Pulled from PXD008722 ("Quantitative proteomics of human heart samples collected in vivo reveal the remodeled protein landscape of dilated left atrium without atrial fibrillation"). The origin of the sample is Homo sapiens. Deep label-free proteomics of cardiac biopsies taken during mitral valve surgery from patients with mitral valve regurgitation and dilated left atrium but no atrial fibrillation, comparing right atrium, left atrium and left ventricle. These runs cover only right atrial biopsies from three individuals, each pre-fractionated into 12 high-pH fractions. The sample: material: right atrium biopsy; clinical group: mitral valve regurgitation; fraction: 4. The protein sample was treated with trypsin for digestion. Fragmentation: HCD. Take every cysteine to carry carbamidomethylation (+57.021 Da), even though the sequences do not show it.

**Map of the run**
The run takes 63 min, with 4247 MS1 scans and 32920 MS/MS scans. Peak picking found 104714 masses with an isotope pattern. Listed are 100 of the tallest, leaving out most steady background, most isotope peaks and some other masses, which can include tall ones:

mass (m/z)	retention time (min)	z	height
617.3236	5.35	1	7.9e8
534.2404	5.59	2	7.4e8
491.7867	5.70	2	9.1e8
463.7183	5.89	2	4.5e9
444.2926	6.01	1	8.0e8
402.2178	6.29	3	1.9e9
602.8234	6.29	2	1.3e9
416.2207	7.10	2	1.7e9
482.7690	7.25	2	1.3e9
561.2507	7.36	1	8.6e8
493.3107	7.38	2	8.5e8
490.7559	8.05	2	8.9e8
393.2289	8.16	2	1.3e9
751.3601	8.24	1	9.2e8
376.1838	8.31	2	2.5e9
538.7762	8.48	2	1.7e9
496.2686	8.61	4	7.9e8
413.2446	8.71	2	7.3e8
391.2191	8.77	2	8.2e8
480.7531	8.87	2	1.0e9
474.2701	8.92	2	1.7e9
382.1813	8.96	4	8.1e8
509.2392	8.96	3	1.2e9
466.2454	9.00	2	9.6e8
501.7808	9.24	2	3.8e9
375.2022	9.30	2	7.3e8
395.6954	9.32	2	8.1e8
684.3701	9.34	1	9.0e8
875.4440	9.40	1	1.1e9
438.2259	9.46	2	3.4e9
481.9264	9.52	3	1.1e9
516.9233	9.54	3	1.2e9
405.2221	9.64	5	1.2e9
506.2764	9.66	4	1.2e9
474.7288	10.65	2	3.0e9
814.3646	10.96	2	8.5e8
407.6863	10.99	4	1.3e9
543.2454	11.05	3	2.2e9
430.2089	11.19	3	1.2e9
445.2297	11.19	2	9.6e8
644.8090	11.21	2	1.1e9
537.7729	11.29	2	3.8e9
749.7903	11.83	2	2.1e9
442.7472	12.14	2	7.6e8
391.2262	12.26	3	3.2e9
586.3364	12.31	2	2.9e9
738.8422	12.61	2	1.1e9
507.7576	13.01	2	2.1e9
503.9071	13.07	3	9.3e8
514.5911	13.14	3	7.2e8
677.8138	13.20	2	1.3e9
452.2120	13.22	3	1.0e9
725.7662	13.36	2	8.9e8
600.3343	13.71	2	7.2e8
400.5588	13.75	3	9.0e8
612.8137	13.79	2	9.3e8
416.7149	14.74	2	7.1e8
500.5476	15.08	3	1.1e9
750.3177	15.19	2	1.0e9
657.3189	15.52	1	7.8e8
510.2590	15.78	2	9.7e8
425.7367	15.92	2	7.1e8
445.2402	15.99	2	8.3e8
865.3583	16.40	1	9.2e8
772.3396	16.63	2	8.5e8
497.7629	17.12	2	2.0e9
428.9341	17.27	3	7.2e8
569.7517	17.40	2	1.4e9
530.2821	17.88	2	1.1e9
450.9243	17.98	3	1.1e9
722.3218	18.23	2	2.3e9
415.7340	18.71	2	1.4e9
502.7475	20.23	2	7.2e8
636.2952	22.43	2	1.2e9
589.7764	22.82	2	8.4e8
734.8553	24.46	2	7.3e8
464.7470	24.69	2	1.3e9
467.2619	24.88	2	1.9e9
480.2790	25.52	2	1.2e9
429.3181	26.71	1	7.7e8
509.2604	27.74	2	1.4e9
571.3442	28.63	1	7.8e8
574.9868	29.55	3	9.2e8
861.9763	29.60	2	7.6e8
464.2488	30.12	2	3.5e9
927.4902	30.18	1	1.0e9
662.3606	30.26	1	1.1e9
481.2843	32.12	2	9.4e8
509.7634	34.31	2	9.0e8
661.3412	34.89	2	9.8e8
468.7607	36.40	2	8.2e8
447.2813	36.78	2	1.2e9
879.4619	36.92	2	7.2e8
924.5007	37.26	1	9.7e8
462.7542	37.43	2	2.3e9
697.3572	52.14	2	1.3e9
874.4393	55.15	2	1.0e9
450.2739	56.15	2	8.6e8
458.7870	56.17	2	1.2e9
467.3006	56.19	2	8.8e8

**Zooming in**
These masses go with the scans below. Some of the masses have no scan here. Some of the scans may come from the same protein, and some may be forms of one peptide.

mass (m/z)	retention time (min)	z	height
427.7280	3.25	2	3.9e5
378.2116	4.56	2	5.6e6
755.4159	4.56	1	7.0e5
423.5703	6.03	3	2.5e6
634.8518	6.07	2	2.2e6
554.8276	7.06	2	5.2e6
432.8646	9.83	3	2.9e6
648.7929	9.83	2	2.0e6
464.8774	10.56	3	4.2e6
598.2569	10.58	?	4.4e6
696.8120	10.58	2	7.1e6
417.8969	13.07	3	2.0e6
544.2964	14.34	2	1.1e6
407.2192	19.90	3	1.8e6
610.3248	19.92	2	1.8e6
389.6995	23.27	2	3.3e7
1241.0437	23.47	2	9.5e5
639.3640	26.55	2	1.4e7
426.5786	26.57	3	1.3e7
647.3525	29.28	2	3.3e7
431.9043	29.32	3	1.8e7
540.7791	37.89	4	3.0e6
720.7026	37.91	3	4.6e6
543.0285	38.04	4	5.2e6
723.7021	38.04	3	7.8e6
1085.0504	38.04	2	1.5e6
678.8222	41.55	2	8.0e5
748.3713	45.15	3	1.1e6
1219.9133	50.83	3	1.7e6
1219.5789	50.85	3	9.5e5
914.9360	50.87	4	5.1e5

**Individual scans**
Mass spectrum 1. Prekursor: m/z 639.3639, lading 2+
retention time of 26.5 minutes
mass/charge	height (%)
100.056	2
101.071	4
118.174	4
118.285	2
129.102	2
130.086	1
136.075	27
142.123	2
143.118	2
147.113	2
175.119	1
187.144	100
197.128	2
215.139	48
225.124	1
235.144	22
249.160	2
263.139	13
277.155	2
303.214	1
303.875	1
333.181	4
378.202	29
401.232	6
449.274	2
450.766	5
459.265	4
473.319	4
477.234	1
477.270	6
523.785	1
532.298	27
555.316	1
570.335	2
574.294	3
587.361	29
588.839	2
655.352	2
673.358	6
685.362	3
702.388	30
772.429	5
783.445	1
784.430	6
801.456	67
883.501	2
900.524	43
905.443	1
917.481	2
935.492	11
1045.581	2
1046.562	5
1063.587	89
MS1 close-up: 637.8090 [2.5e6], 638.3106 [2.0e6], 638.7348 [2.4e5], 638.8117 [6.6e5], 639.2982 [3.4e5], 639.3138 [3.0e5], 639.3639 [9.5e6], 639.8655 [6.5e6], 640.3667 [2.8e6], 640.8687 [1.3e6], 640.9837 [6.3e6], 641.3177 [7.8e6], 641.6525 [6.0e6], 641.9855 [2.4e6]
Candidate: TIYVVDNGLRK
Probability: 0.99
Protein: Protein unc-45 homolog B (UNC45B, Q8IWX7)
Marked peaks:
y1-H2O: 129.102
y1-NH3: 130.086
Imm-Y: 136.075
y1: 147.113
a2: 187.144
b2-H2O: 197.128
b2: 215.139
int(YV-CO): 235.144
int(IY-CO): 249.160
int(YV): 263.139
int(IY): 277.155
y2: 303.214
b3: 378.202
y7++: 401.232
a4: 449.274
y8++: 450.766
y4: 473.319
int(YVVD): 477.234
b4: 477.270
y9-NH3++: 523.785
y9++: 532.298
y5-NH3: 570.335
y5: 587.361
y10++: 588.839
b6-H2O: 673.358
y6-NH3: 685.362
y6: 702.388
y7-H2O: 783.445
y7-NH3: 784.430
y7: 801.456
y8-NH3: 883.501
y8: 900.524
y9-H2O: 1045.581
y9-NH3: 1046.562
y9: 1063.587

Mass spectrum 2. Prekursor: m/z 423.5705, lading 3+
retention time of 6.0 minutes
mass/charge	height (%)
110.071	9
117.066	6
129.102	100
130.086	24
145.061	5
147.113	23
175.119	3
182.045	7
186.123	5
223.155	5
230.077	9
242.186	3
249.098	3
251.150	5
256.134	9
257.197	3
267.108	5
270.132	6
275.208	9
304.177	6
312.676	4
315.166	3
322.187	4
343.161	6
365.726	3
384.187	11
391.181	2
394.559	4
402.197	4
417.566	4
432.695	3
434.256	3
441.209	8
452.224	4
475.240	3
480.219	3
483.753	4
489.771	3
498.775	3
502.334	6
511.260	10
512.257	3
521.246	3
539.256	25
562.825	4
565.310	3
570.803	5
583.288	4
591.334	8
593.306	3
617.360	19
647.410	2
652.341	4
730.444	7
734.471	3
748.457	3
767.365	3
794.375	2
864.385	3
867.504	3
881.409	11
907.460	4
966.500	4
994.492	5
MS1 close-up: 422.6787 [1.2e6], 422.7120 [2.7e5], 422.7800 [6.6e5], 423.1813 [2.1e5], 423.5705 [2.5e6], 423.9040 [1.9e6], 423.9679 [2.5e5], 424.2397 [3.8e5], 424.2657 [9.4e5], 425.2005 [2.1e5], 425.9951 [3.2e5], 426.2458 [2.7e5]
Candidate: SGKEHIDNIKK
Probability: 0.99
Protein: Caveolae-associated protein 4 (CAVIN4, Q5BKX8)
Marked peaks:
Imm-H: 110.071
a2: 117.066
y1-H2O: 129.102
y1-NH3: 130.086
b2: 145.061
y1: 147.113
int(GK): 186.123
int(HI-CO): 223.155
int(DN): 230.077
int(IK): 242.186
int(EH-H2O): 249.098
int(HI): 251.150
y2-H2O: 257.197
int(EH): 267.108
b5++: 270.132
y2: 275.208
int(GKE): 315.166
int(IDN): 343.161
y6++: 365.726
b7++: 384.187
y10+++: 394.559
b4: 402.197
precursor-H2O+++: 417.566
b8-NH3++: 432.695
y7++: 434.256
b8++: 441.209
int(GKEH): 452.224
int(HIDN): 480.219
y8-H2O++: 489.771
y8++: 498.775
y4: 502.334
a5: 511.260
b5-H2O: 521.246
b5: 539.256
y9++: 562.825
y10++: 591.334
y5: 617.360
b6: 652.341
y6: 730.444
b7: 767.365
b8-NH3: 864.385
y7: 867.504
b8: 881.409
a9: 966.500
b9: 994.492

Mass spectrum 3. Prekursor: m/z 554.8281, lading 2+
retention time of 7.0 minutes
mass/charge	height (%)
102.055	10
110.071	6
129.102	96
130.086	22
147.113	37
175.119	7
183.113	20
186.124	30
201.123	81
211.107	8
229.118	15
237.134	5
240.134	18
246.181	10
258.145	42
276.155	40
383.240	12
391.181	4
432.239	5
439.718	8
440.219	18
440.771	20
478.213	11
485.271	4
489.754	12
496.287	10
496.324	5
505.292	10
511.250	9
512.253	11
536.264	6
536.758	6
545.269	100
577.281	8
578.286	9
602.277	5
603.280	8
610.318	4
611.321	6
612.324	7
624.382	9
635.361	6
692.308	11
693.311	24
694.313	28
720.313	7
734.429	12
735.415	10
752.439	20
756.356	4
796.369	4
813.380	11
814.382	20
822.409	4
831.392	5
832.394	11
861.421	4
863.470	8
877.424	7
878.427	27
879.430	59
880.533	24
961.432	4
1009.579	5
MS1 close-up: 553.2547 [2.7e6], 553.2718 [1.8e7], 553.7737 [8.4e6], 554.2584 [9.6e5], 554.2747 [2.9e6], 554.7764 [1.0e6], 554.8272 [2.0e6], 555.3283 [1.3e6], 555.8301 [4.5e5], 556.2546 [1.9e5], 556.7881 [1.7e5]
Candidate: VEKQQIHVK
Probability: 0.99
Protein: Caveolae-associated protein 4 (CAVIN4, Q5BKX8)
Marked peaks:
Imm-E: 102.055
Imm-H: 110.071
y1-H2O: 129.102
y1-NH3: 130.086
y1: 147.113
a2: 201.123
b2-H2O: 211.107
b2: 229.118
y2: 246.181
y3: 383.240
b7++: 432.239
y7++: 440.771
b4: 485.271
y8-H2O++: 496.287
y4: 496.324
y8++: 505.292
y5: 624.382
y6-NH3: 735.415
y6: 752.439
b7: 863.470
y7: 880.533
y8: 1009.579
Likely also present: EVGKDVSDEK (2+, m/z 553.27): y2 276.155, y3 391.181, y4 478.213, y5 577.281, y6 692.308, y8 877.424

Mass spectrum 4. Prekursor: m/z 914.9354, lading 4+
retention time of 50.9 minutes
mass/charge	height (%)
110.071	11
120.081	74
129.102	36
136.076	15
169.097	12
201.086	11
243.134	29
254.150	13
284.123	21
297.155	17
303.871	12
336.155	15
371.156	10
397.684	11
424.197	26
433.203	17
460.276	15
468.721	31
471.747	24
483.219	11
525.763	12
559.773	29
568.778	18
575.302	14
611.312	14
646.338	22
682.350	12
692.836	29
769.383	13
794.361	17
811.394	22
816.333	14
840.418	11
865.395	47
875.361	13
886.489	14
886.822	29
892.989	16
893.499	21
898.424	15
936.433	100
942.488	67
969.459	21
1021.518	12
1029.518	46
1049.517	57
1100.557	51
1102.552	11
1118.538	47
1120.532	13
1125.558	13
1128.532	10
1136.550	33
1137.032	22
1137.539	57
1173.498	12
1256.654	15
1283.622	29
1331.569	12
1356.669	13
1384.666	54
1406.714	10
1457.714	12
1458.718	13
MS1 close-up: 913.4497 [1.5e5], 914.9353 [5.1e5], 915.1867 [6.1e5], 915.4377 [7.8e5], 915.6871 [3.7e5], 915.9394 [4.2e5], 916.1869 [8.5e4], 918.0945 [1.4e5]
Candidate: RYCINSAALSFTPADSSGTAEGGSGVASPAQADKAEL
Probability: 0.90
Protein: Methionine-R-sulfoxide reductase B3 (MSRB3, Q8IXL7)
Marked peaks:
Imm-F: 120.081
Imm-Y: 136.076
int(PA): 169.097
int(AE): 201.086
y2-H2O: 243.134
int(PAD): 284.123
int(PAQ): 297.155
int(SFT): 336.155
int(PADS): 371.156
b6++: 397.684
b7-H2O++: 424.197
b7++: 433.203
y4: 460.276
b8++: 468.721
y9++: 471.747
int(PAQAD): 483.219
b10-H2O++: 559.773
b10++: 568.778
y5: 575.302
int(PAQADK): 611.312
y6: 646.338
b12++: 692.836
b6: 794.361
b7: 865.395
b8: 936.433
y9: 942.488
a9: 1021.518
y10: 1029.518
b9: 1049.517
y11: 1100.557
b10-H2O: 1118.538
b10: 1136.550
y25++: 1137.032
y25++ iso1: 1137.539
y13: 1256.654
b11: 1283.622
a12: 1356.669
b12: 1384.666
y16: 1457.714
y16 iso1: 1458.718

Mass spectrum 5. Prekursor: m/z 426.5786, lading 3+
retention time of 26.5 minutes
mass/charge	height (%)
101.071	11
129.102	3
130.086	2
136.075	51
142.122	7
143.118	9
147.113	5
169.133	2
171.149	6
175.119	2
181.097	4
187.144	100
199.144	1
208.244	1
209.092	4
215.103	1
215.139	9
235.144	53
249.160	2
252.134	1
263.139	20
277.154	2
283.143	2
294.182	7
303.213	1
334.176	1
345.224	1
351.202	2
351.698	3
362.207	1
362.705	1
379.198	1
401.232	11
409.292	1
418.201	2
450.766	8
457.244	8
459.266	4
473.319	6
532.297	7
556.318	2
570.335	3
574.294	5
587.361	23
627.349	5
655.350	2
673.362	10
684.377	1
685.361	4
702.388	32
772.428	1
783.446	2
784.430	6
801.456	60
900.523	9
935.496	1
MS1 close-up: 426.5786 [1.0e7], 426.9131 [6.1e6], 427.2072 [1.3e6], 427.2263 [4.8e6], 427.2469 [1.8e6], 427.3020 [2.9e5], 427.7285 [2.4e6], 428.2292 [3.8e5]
Same neutral mass as scan 1, at another charge and at about the same time. Shared peaks include that scan's y4, y5, y6, y7, y7++, y8, y8++ and y9++.
Candidate: TIYVVDNGLRK
Probability: 0.99
Protein: Protein unc-45 homolog B (UNC45B, Q8IWX7)
Marked peaks:
y1-H2O: 129.102
y1-NH3: 130.086
Imm-Y: 136.075
y1: 147.113
int(VV-CO): 171.149
a2: 187.144
int(VV): 199.144
int(VD): 215.103
b2: 215.139
int(YV-CO): 235.144
int(IY-CO): 249.160
int(YV): 263.139
int(IY): 277.154
y5++: 294.182
y2: 303.213
y6++: 351.698
int(YVV): 362.207
y7++: 401.232
y8++: 450.766
y4: 473.319
y9++: 532.297
y5-NH3: 570.335
y5: 587.361
y6-H2O: 684.377
y6-NH3: 685.361
y6: 702.388
y7-H2O: 783.446
y7-NH3: 784.430
y7: 801.456
y8: 900.523

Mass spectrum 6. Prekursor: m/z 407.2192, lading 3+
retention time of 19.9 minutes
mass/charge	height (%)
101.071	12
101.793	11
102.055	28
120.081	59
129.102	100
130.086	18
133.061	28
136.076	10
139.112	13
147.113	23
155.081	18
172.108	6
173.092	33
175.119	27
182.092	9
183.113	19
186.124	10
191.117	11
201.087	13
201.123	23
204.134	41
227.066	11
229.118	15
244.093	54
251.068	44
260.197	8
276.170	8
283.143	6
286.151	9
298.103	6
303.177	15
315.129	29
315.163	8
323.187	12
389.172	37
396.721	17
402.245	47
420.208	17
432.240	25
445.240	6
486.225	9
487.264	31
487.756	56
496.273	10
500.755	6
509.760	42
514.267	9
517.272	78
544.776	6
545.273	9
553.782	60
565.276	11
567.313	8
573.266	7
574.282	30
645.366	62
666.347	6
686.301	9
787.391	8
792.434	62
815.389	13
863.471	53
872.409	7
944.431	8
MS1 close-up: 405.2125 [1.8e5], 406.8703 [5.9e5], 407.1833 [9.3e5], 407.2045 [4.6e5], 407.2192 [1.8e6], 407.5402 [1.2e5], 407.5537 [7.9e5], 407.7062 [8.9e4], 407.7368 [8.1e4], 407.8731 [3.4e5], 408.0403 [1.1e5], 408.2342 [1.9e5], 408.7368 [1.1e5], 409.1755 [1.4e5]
Candidate: LDQAFKDVQR
Probability: 0.99
Protein: Protein unc-45 homolog B (UNC45B, Q8IWX7)
Marked peaks:
Imm-Q: 101.071
Imm-F: 120.081
y1: 175.119
a2: 201.123
b2: 229.118
int(DQ): 244.093
int(FK): 276.170
y2-NH3: 286.151
y2: 303.177
int(DQA): 315.129
y5++: 323.187
y6++: 396.721
y3: 402.245
y7++: 432.240
y8-H2O++: 487.264
y8-NH3++: 487.756
y8++: 496.273
b9-H2O++: 514.267
y4: 517.272
y9-H2O++: 544.776
y9-NH3++: 545.273
y9++: 553.782
y5: 645.366
y6: 792.434
y7: 863.471

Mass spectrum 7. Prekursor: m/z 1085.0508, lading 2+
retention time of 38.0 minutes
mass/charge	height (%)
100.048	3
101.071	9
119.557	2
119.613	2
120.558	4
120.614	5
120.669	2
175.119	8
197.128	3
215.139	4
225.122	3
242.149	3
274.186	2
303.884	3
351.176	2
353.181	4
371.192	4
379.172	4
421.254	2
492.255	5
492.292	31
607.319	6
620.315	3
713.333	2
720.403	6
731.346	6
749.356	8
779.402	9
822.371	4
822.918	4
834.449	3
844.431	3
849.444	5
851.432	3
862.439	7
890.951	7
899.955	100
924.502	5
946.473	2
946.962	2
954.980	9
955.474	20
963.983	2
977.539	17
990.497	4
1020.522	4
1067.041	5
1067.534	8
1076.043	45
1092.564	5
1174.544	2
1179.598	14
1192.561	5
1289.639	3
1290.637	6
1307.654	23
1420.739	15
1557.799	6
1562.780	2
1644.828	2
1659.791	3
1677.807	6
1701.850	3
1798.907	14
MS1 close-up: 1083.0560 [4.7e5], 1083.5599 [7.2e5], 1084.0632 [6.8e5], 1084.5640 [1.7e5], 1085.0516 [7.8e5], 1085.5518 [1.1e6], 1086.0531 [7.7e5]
Candidate: ELQPGSHIQSDKEIDAFVR
Probability: 0.99
Protein: Choline dehydrogenase, mitochondrial (CHDH, Q8NE62)
Marked peaks:
Imm-Q: 101.071
y1: 175.119
a2: 215.139
b2-H2O: 225.122
int(LQ): 242.149
y2: 274.186
b3-H2O: 353.181
b3: 371.192
int(PGSH): 379.172
y3: 421.254
int(PGSHI): 492.255
y4: 492.292
y5: 607.319
int(PGSHIQ): 620.315
y6: 720.403
b7-H2O: 731.346
b7: 749.356
y13++: 779.402
y14++: 822.918
a8: 834.449
b8-H2O: 844.431
y7: 849.444
y15++: 851.432
b8: 862.439
y16-H2O++: 890.951
y16++: 899.955
y17-H2O++: 954.980
y17-NH3++: 955.474
y17++: 963.983
y8: 977.539
b9: 990.497
y18++: 1020.522
precursor-H2O++: 1076.043
y9: 1092.564
b11-H2O: 1174.544
y10: 1179.598
b11: 1192.561
y11-H2O: 1289.639
y11-NH3: 1290.637
y11: 1307.654
y12: 1420.739
y13: 1557.799
b14: 1562.780
y14: 1644.828
b15-H2O: 1659.791
b15: 1677.807
y15: 1701.850
y16: 1798.907

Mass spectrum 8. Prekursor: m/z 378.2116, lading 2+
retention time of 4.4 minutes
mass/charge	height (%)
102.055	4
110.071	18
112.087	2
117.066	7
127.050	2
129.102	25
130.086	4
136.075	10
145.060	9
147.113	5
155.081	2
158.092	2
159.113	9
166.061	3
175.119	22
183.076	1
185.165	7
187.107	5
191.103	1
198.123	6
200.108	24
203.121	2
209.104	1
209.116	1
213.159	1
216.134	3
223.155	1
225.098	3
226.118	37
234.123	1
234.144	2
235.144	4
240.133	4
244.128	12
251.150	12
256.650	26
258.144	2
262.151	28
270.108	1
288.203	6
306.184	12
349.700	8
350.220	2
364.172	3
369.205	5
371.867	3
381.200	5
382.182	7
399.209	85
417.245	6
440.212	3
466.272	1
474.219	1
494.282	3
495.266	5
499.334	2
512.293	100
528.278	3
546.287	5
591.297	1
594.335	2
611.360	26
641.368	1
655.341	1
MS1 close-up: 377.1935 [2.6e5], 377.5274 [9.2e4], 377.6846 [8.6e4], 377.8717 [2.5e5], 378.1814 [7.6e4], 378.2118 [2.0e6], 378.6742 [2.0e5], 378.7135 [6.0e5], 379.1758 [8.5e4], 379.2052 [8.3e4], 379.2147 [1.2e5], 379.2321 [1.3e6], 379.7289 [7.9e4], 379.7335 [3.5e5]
Candidate: GSVLHSR
Probability: 0.99
Protein: Alpha-2-macroglobulin receptor-associated protein (LRPAP1, P30533)
Marked peaks:
Imm-H: 110.071
Imm-R-NH3: 112.087
a2: 117.066
b2-H2O: 127.050
b2: 145.060
y1-NH3: 158.092
int(SV-CO): 159.113
y1: 175.119
int(VL-CO): 185.165
int(SV): 187.107
int(VL): 213.159
a3: 216.134
int(LH-CO): 223.155
int(HS): 225.098
b3-H2O: 226.118
b3: 244.128
int(LH): 251.150
y4++: 256.650
y2: 262.151
y5++: 306.184
y6++: 349.700
int(VLH): 350.220
precursor-H2O++: 369.205
y3-H2O: 381.200
y3-NH3: 382.182
y3: 399.209
y4-H2O: 494.282
y4-NH3: 495.266
y4: 512.293
y5-NH3: 594.335
y5: 611.360

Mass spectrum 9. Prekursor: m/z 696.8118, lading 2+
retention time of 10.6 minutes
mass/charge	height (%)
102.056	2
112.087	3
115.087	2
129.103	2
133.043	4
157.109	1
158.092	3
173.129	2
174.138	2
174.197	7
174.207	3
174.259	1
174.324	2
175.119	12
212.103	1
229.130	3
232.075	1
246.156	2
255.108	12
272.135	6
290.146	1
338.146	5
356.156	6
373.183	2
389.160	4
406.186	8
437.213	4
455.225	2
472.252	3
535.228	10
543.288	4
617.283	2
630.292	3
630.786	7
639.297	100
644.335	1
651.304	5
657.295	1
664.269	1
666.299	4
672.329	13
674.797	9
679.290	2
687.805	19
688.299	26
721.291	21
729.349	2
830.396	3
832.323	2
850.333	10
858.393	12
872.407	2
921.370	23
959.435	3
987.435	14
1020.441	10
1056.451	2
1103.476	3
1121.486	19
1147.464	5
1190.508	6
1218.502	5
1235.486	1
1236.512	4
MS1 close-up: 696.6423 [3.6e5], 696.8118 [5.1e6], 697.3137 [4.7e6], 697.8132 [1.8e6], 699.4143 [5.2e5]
Candidate: DRTVAEGEECAR
Probability: 0.99
Protein: Caveolae-associated protein 4 (CAVIN4, Q5BKX8)
Marked peaks:
Imm-E: 102.056
Imm-R-NH3: 112.087
Imm-C(cam): 133.043
y1-H2O: 157.109
y1-NH3: 158.092
y1: 175.119
y2-NH3: 229.130
int(CA): 232.075
y2: 246.156
b2-NH3: 255.108
b2: 272.135
b3-NH3: 356.156
b3: 373.183
y3-NH3: 389.160
y3: 406.186
b4-NH3: 455.225
b4: 472.252
y4: 535.228
b5: 543.288
y11-H2O++: 630.292
y11-NH3++: 630.786
y11++: 639.297
a6: 644.335
y5: 664.269
b6: 672.329
precursor-H2O++: 687.805
precursor-NH3++: 688.299
y6: 721.291
b7: 729.349
a8: 830.396
y7-H2O: 832.323
y7: 850.333
b8: 858.393
y8: 921.370
a9: 959.435
b9: 987.435
y9: 1020.441
y10-H2O: 1103.476
y10: 1121.486
b10: 1147.464
a11: 1190.508
b11: 1218.502

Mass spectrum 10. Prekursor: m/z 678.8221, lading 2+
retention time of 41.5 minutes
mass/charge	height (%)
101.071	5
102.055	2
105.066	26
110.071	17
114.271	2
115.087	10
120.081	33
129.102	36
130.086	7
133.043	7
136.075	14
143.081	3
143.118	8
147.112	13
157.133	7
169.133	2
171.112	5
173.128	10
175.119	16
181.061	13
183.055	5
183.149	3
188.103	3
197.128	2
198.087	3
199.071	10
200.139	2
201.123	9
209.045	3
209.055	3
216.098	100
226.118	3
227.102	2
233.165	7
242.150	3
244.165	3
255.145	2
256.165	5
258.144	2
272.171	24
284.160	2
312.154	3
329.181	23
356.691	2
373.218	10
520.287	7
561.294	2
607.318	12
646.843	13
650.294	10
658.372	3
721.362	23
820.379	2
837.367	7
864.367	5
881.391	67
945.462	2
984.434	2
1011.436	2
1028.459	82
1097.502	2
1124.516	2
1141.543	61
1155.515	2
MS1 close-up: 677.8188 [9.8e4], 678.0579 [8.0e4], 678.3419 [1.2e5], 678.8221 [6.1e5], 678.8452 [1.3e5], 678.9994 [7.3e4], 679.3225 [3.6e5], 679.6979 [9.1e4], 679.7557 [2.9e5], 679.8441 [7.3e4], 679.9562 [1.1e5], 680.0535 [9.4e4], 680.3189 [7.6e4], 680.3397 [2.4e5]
Candidate: SQLFCNSFTPR
Probability: 0.99
Protein: GATOR1 complex protein DEPDC5 (DEPDC5, O75140)
Marked peaks:
Imm-Q: 101.071
Imm-F: 120.081
Imm-C(cam): 133.043
y1: 175.119
a2: 188.103
b2-H2O: 198.087
b2-NH3: 199.071
b2: 216.098
int(QL): 242.150
y2-NH3: 255.145
y2: 272.171
b3-NH3: 312.154
b3: 329.181
y3: 373.218
y4: 520.287
y5: 607.318
y6: 721.362
y7-NH3: 864.367
y7: 881.391
y8-NH3: 1011.436
y8: 1028.459
y9-NH3: 1124.516
y9: 1141.543

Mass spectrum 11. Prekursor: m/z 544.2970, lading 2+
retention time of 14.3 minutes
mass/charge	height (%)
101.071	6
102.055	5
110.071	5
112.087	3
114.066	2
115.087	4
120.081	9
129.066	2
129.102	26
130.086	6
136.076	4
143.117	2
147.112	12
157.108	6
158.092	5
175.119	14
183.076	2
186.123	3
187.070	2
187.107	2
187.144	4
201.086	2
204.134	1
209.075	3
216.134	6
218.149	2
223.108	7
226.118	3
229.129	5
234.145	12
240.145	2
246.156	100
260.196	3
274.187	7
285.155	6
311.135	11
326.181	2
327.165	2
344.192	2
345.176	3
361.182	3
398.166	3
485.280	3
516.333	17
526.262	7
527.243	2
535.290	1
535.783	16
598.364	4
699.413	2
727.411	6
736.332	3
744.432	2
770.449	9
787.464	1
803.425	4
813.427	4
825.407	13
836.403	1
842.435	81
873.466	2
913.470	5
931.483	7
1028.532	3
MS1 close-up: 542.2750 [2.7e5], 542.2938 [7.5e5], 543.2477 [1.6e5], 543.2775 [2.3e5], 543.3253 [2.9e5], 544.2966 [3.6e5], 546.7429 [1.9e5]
Candidate: RQSLIEDAR
Probability: 0.99
Protein: Tyrosine 3-monooxygenase (TH, P07101)
Marked peaks:
Imm-Q: 101.071
Imm-E: 102.055
Imm-R-NH3: 112.087
y1-H2O: 157.108
y1-NH3: 158.092
y1: 175.119
int(DA): 187.070
y2-NH3: 229.129
y2: 246.156
y3: 361.182
b4: 485.280
precursor-H2O++: 535.290
precursor-NH3++: 535.783
b5: 598.364
a6: 699.413
b6: 727.411
y7: 803.425
b7-NH3: 825.407
b7: 842.435
b8: 913.470
y8: 931.483

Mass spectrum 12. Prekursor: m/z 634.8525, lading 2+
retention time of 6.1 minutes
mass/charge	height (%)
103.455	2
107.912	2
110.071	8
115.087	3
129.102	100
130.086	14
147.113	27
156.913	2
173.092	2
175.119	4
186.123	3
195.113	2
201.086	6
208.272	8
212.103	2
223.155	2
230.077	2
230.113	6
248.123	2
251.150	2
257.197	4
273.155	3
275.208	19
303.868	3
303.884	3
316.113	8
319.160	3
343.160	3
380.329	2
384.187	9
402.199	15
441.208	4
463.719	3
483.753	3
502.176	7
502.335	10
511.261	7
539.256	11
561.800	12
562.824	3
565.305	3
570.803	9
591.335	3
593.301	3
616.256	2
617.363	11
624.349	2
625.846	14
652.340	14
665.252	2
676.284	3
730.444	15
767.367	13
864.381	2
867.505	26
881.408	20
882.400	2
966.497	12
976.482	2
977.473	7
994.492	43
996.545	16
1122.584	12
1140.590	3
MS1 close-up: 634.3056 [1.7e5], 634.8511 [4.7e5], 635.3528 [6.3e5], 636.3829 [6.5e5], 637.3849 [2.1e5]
Same neutral mass as scan 2, in a different charge state and at about the same time. The peaks in common include scan 2's y1, y2, y4, y5, y6, y7, y9++ and y10++.
Candidate: SGKEHIDNIKK
Probability: 0.99
Protein: Caveolae-associated protein 4 (CAVIN4, Q5BKX8)
Marked peaks:
Imm-H: 110.071
y1-H2O: 129.102
y1-NH3: 130.086
y1: 147.113
int(GK): 186.123
int(HI-CO): 223.155
int(DN): 230.077
int(HI): 251.150
y2-H2O: 257.197
b3: 273.155
y2: 275.208
int(IDN): 343.160
b7++: 384.187
b4: 402.199
b8++: 441.208
y4: 502.335
a5: 511.261
b5: 539.256
b10++: 561.800
y9++: 562.824
y10++: 591.335
y5: 617.363
a6: 624.349
precursor-H2O++: 625.846
b6: 652.340
y6: 730.444
b7: 767.367
b8-NH3: 864.381
y7: 867.505
b8: 881.408
a9: 966.497
b9-H2O: 976.482
b9-NH3: 977.473
b9: 994.492
y8: 996.545
b10: 1122.584

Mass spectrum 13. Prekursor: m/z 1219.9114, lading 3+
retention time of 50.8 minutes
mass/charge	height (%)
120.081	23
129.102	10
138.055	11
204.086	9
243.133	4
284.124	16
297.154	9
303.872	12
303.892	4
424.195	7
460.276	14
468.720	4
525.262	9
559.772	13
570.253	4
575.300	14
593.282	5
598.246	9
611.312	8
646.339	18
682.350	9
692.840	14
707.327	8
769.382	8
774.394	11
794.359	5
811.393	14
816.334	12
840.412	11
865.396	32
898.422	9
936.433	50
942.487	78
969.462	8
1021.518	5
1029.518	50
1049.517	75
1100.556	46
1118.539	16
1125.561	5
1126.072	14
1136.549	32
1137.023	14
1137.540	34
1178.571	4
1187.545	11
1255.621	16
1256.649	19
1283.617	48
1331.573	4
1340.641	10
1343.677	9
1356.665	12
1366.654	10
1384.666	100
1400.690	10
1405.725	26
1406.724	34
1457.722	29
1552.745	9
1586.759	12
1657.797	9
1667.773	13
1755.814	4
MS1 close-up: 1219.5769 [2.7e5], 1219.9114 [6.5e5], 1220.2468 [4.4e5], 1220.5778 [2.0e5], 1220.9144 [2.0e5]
Candidate: RYCINSAALSFTPADSSGTAEGGSGVASPAQADKAEL with an M+1 precursor
Probability: 0.99
Protein: Methionine-R-sulfoxide reductase B3 (MSRB3, Q8IXL7)
Marked peaks:
Imm-F: 120.081
y2-H2O: 243.133
int(PAD): 284.124
int(PAQ): 297.154
b7-H2O++: 424.195
y4: 460.276
b8++: 468.720
b9++: 525.262
b10-H2O++: 559.772
y5: 575.300
b4: 593.282
int(PAQADK): 611.312
y6: 646.339
b12++: 692.840
b5: 707.327
y7: 774.394
b6: 794.359
b7: 865.396
b8: 936.433
y9: 942.487
a9: 1021.518
y10: 1029.518
b9: 1049.517
y11: 1100.556
b10-H2O: 1118.539
b10: 1136.549
y25++: 1137.023
y26++: 1187.545
a11: 1255.621
y13: 1256.649
b11: 1283.617
y14: 1343.677
a12: 1356.665
b12-H2O: 1366.654
b12: 1384.666
y15: 1400.690
y16: 1457.722
b14: 1552.745
y17: 1586.759
y18: 1657.797
b15: 1667.773

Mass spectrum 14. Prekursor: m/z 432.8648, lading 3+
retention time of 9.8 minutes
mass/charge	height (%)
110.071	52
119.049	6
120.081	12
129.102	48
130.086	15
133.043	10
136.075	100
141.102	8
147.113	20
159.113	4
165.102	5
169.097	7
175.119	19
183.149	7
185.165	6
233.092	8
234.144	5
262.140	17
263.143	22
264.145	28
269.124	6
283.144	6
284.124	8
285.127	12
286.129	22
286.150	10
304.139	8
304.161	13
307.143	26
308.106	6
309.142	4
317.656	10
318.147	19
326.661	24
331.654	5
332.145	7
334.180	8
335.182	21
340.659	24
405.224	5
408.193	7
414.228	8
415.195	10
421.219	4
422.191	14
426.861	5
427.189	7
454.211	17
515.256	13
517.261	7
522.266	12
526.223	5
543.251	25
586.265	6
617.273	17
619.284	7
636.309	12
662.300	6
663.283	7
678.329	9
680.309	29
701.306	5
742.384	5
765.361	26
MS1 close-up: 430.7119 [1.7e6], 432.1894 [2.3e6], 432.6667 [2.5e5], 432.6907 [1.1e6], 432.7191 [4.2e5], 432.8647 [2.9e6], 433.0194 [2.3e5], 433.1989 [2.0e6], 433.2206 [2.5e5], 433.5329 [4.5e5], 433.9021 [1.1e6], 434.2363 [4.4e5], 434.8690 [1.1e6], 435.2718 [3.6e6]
Candidate: QREEHYFCK
Probability: 0.99
Protein: ADP-ribose glycohydrolase MACROD1 (MACROD1, Q9BQ69)
Marked peaks:
Imm-H: 110.071
Imm-F: 120.081
y1-H2O: 129.102
y1-NH3: 130.086
Imm-C(cam): 133.043
Imm-Y: 136.075
y1: 147.113
int(RE): 286.150
y2: 307.143
int(FC): 308.106
y4++: 309.142
b5-H2O++: 331.654
b5-NH3++: 332.145
b5++: 340.659
int(REE): 415.195
b6++: 422.191
precursor-H2O+++: 426.861
precursor-NH3+++: 427.189
y3: 454.211
a4: 515.256
b4-NH3: 526.223
b4: 543.251
y4: 617.273
b5-H2O: 662.300
b5-NH3: 663.283
b5: 680.309

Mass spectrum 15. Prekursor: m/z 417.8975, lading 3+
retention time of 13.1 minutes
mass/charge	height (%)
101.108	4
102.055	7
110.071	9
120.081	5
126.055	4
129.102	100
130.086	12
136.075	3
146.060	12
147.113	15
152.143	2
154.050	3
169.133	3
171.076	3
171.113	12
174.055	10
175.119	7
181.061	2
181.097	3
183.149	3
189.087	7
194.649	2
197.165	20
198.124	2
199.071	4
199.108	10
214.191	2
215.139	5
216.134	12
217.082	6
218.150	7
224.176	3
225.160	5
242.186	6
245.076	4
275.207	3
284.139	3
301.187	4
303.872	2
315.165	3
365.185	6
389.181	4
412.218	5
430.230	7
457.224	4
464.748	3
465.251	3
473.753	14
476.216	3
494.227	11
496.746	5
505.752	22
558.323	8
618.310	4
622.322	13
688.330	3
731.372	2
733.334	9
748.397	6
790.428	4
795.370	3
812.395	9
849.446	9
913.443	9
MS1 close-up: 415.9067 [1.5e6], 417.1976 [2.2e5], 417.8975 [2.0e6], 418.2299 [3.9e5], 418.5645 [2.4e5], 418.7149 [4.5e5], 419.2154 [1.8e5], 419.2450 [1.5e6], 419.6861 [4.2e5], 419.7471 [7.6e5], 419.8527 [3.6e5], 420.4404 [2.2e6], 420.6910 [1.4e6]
Candidate: KIPTW[+3.9949]KEM[+15.9949]AK
Probability: 0.90
Protein: ADP-ribose glycohydrolase MACROD1 (MACROD1, Q9BQ69)
Marked peaks:
a1: 101.108
Imm-E: 102.055
y1-H2O: 129.102
y1-NH3: 130.086
y1: 147.113
a2: 214.191
y2: 218.150
b2-H2O: 224.176
b2-NH3: 225.160
b2: 242.186
y3-CH4SO: 301.187
y3: 365.185
int(PTW[+3.9949]): 389.181
precursor-NH3+++: 412.218
y4-CH4SO: 430.230
y7++: 457.224
y8-CH4SO++: 473.753
y4-H2O: 476.216
y4: 494.227
y8-H2O++: 496.746
y8++: 505.752
y5-CH4SO: 558.323
y5: 622.322
y6-CH4SO: 748.397
y6-NH3: 795.370
y6: 812.395
y7-CH4SO: 849.446
y7: 913.443

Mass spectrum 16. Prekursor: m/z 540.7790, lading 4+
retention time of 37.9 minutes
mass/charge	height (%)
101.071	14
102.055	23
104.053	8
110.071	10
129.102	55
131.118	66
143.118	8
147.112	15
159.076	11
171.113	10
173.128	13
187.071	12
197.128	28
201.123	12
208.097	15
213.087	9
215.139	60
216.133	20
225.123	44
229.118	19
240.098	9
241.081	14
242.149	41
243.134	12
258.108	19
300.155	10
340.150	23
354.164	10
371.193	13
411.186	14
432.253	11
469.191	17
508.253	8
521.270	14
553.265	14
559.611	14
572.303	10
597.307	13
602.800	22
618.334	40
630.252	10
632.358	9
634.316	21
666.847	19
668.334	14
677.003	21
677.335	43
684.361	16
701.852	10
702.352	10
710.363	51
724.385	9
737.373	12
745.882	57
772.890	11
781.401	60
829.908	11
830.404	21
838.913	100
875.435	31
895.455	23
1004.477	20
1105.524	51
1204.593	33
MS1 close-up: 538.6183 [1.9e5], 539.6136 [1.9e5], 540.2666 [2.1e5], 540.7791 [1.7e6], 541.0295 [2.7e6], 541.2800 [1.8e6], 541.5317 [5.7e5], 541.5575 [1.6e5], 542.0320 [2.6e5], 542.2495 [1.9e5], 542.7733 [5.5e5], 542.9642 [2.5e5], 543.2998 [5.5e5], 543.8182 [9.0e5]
Candidate: LQELDAASKVTEQEWREK
Probability: 0.99
Protein: Clathrin light chain B (CLTB, P09497)
Marked peaks:
Imm-Q: 101.071
Imm-E: 102.055
y1-H2O: 129.102
y1: 147.112
int(AS): 159.076
int(VT-CO): 173.128
int(DA): 187.071
int(VT): 201.123
int(EL-CO): 215.139
int(SK): 216.133
b2-NH3: 225.123
int(LD): 229.118
int(QE-H2O): 240.098
b2: 242.149
int(EL): 243.134
int(QE): 258.108
int(LDA): 300.155
b3-NH3: 354.164
b3: 371.193
y3: 432.253
y13+++: 521.270
y8++: 553.265
y14+++: 559.611
y15+++: 597.307
y9++: 602.800
y4: 618.334
y10++: 666.847
y11-NH3++: 701.852
y11-NH3++ iso1: 702.352
y11++: 710.363
y12-NH3++: 737.373
y12++: 745.882
y13-NH3++: 772.890
y13++: 781.401
y14-H2O++: 829.908
y14-NH3++: 830.404
y14++: 838.913
y6: 875.435
y15++: 895.455
y7: 1004.477
y8: 1105.524
y9: 1204.593

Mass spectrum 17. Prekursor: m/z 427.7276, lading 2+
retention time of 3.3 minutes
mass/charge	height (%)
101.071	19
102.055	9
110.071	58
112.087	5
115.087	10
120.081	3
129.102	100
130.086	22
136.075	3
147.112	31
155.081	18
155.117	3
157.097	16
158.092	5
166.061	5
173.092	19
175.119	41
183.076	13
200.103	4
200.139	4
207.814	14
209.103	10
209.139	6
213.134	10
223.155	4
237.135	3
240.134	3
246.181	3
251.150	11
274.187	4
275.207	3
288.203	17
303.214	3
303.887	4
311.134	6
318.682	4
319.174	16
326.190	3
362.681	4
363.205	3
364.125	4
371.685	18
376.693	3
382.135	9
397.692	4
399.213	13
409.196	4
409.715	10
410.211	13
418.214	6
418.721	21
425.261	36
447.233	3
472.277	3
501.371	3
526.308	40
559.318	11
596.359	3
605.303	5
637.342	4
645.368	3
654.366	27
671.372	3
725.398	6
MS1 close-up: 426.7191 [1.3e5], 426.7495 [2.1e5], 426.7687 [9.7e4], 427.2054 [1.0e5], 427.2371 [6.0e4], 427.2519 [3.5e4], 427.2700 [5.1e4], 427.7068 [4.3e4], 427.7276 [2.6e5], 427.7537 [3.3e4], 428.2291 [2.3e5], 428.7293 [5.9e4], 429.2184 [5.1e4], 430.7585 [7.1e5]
Candidate: EAQTHIR
Probability: 0.99
Protein: Dehydrogenase/reductase SDR family member 11 (DHRS11, Q6UWP2)
Marked peaks:
Imm-Q: 101.071
a1: 102.055
Imm-H: 110.071
Imm-R-NH3: 112.087
y1-NH3: 158.092
a2: 173.092
y1: 175.119
b2-H2O: 183.076
int(AQ): 200.103
int(HI-CO): 223.155
int(HI): 251.150
y2: 288.203
b3-H2O: 311.134
y5-H2O++: 318.682
y5-NH3++: 319.174
y6++: 363.205
precursor-H2O++: 418.721
y3: 425.261
y4: 526.308
y5-NH3: 637.342
y5: 654.366
y6: 725.398

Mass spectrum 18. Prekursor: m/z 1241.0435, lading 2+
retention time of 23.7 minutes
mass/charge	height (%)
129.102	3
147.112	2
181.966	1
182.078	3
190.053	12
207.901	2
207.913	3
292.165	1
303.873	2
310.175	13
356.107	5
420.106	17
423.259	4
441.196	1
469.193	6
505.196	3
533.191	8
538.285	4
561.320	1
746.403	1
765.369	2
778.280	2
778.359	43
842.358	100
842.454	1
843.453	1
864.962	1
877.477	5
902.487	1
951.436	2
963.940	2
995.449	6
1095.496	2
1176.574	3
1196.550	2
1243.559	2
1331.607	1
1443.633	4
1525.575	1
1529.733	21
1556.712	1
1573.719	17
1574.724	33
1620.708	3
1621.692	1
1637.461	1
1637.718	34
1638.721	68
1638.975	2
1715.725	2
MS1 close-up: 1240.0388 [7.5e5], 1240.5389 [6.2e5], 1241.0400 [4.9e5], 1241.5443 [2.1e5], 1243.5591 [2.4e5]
Candidate: not identified

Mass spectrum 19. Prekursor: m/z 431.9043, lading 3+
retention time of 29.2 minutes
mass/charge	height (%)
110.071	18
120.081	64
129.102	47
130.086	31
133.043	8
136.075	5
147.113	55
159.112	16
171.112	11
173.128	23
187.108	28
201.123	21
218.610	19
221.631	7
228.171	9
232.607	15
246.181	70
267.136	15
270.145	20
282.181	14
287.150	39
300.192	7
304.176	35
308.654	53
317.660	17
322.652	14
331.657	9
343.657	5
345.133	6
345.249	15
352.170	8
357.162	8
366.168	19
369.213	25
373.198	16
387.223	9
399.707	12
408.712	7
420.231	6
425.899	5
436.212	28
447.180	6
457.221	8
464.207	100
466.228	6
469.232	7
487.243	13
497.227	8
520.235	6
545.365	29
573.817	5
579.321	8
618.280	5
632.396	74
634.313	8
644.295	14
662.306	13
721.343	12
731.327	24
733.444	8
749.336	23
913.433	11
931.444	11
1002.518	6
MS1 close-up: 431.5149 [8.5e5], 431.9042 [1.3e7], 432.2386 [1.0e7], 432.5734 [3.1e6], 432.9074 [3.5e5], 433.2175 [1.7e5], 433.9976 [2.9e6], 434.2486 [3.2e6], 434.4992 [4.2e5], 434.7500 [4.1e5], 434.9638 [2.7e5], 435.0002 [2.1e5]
Candidate: FRCPTSLSVVK
Probability: 0.99
Protein: Caveolae-associated protein 4 (CAVIN4, Q5BKX8)
Marked peaks:
Imm-F: 120.081
y1-H2O: 129.102
y1-NH3: 130.086
Imm-C(cam): 133.043
y1: 147.113
int(SV-CO): 159.112
y3++: 173.128
int(SV): 187.108
int(SL): 201.123
y2-H2O: 228.171
b3++: 232.607
y2: 246.181
int(LSV-H2O): 282.181
b2-NH3: 287.150
int(LSV): 300.192
b2: 304.176
b5-H2O++: 322.652
b5++: 331.657
y3: 345.249
b6-H2O++: 366.168
int(SLSV): 387.223
precursor-H2O+++: 425.899
a3: 436.212
b3-NH3: 447.180
b3: 464.207
b8-H2O++: 466.228
y5: 545.365
y10++: 573.817
y6: 632.396
a5: 634.313
b5-H2O: 644.295
b5: 662.306
a6: 721.343
b6-H2O: 731.327
y7: 733.444
b6: 749.336
b8-H2O: 931.444

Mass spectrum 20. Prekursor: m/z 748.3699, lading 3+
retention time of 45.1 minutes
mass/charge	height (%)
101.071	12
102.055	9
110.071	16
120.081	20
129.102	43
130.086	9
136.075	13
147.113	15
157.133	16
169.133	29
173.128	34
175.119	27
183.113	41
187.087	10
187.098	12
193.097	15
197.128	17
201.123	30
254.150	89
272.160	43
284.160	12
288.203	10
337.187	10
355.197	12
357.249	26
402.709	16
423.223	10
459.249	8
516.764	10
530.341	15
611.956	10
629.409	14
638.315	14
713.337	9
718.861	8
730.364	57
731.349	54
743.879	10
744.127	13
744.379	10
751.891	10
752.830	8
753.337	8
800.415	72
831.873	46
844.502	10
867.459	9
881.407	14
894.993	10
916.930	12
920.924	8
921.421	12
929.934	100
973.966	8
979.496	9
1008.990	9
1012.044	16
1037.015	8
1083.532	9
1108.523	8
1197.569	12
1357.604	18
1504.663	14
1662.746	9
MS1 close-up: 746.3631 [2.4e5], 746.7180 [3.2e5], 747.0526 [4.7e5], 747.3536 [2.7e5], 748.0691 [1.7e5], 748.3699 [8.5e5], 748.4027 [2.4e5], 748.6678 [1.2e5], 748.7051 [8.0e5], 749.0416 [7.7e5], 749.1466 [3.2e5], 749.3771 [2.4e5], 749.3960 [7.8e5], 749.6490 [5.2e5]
Candidate: LSAIPVSAFCNSETKSQFEK
Probability: 0.99
Protein: Kynurenine--oxoglutarate transaminase 3 (KYAT3, Q6YP21)
Marked peaks:
Imm-Q: 101.071
Imm-E: 102.055
Imm-F: 120.081
y1-H2O: 129.102
y1-NH3: 130.086
y1: 147.113
int(PV-CO): 169.133
a2: 173.128
b2-H2O: 183.113
int(PV): 197.128
b2: 201.123
b3-H2O: 254.150
b3: 272.160
int(PVS): 284.160
int(PVSA): 355.197
y3: 423.223
y5: 638.315
y14++: 831.873
y7: 867.459
y15++: 881.407
y16-H2O++: 920.924
y16-NH3++: 921.421
y16++: 929.934
y9: 1083.532
y10: 1197.569
y11: 1357.604
y12: 1504.663
y14: 1662.746

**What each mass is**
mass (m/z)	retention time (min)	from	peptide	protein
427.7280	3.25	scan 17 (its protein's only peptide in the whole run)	EAQTHIR	DHRS11 (rests on one peptide)
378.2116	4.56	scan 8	GSVLHSR	LRPAP1
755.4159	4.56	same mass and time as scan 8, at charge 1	GSVLHSR	LRPAP1
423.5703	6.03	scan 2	SGKEHIDNIKK	CAVIN4
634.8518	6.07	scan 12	SGKEHIDNIKK	CAVIN4
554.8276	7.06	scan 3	VEKQQIHVK	CAVIN4
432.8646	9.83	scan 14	QREEHYFCK	MACROD1
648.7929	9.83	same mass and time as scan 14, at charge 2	QREEHYFCK	MACROD1
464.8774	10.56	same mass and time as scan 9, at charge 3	DRTVAEGEECAR	CAVIN4
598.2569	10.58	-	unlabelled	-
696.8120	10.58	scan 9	DRTVAEGEECAR	CAVIN4
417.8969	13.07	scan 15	KIPTW[+3.9949]KEM[+15.9949]AK	MACROD1
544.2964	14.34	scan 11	RQSLIEDAR	TH
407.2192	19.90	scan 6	LDQAFKDVQR	UNC45B
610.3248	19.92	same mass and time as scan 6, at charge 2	LDQAFKDVQR	UNC45B
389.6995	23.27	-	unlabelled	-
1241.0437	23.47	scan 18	unlabelled	-
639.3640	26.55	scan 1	TIYVVDNGLRK	UNC45B
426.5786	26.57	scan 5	TIYVVDNGLRK	UNC45B
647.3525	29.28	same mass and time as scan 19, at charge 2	FRCPTSLSVVK	CAVIN4
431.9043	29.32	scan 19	FRCPTSLSVVK	CAVIN4
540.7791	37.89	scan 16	LQELDAASKVTEQEWREK	CLTB
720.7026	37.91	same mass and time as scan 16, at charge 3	LQELDAASKVTEQEWREK	CLTB
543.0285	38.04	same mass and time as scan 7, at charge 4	ELQPGSHIQSDKEIDAFVR	CHDH
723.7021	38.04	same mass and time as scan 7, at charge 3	ELQPGSHIQSDKEIDAFVR	CHDH
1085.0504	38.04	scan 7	ELQPGSHIQSDKEIDAFVR	CHDH
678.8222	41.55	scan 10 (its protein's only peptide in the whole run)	SQLFCNSFTPR	DEPDC5 (rests on one peptide)
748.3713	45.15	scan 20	LSAIPVSAFCNSETKSQFEK	KYAT3
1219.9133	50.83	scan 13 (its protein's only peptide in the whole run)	RYCINSAALSFTPADSSGTAEGGSGVASPAQADKAEL with an M+1 precursor	MSRB3 (rests on one peptide)
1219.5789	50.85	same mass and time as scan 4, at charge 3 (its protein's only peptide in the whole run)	RYCINSAALSFTPADSSGTAEGGSGVASPAQADKAEL	MSRB3 (rests on one peptide)
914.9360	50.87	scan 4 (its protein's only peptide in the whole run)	RYCINSAALSFTPADSSGTAEGGSGVASPAQADKAEL	MSRB3 (rests on one peptide)

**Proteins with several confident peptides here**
- Scans 1, 5 and 6: 2 peptides of Protein unc-45 homolog B (UNC45B, Q8IWX7). These scans cover residues 93-102 and 320-330 of its 931 residues.
- Scans 2, 3, 9, 12 and 19: 4 peptides of Caveolae-associated protein 4 (CAVIN4, Q5BKX8). These scans cover residues 107-115, 139-149, 190-200 and 279-290 of its 364 residues.
- Scans 14 and 15: 2 peptides of ADP-ribose glycohydrolase MACROD1 (MACROD1, Q9BQ69). These scans cover residues 109-117 and 124-133 of its 325 residues.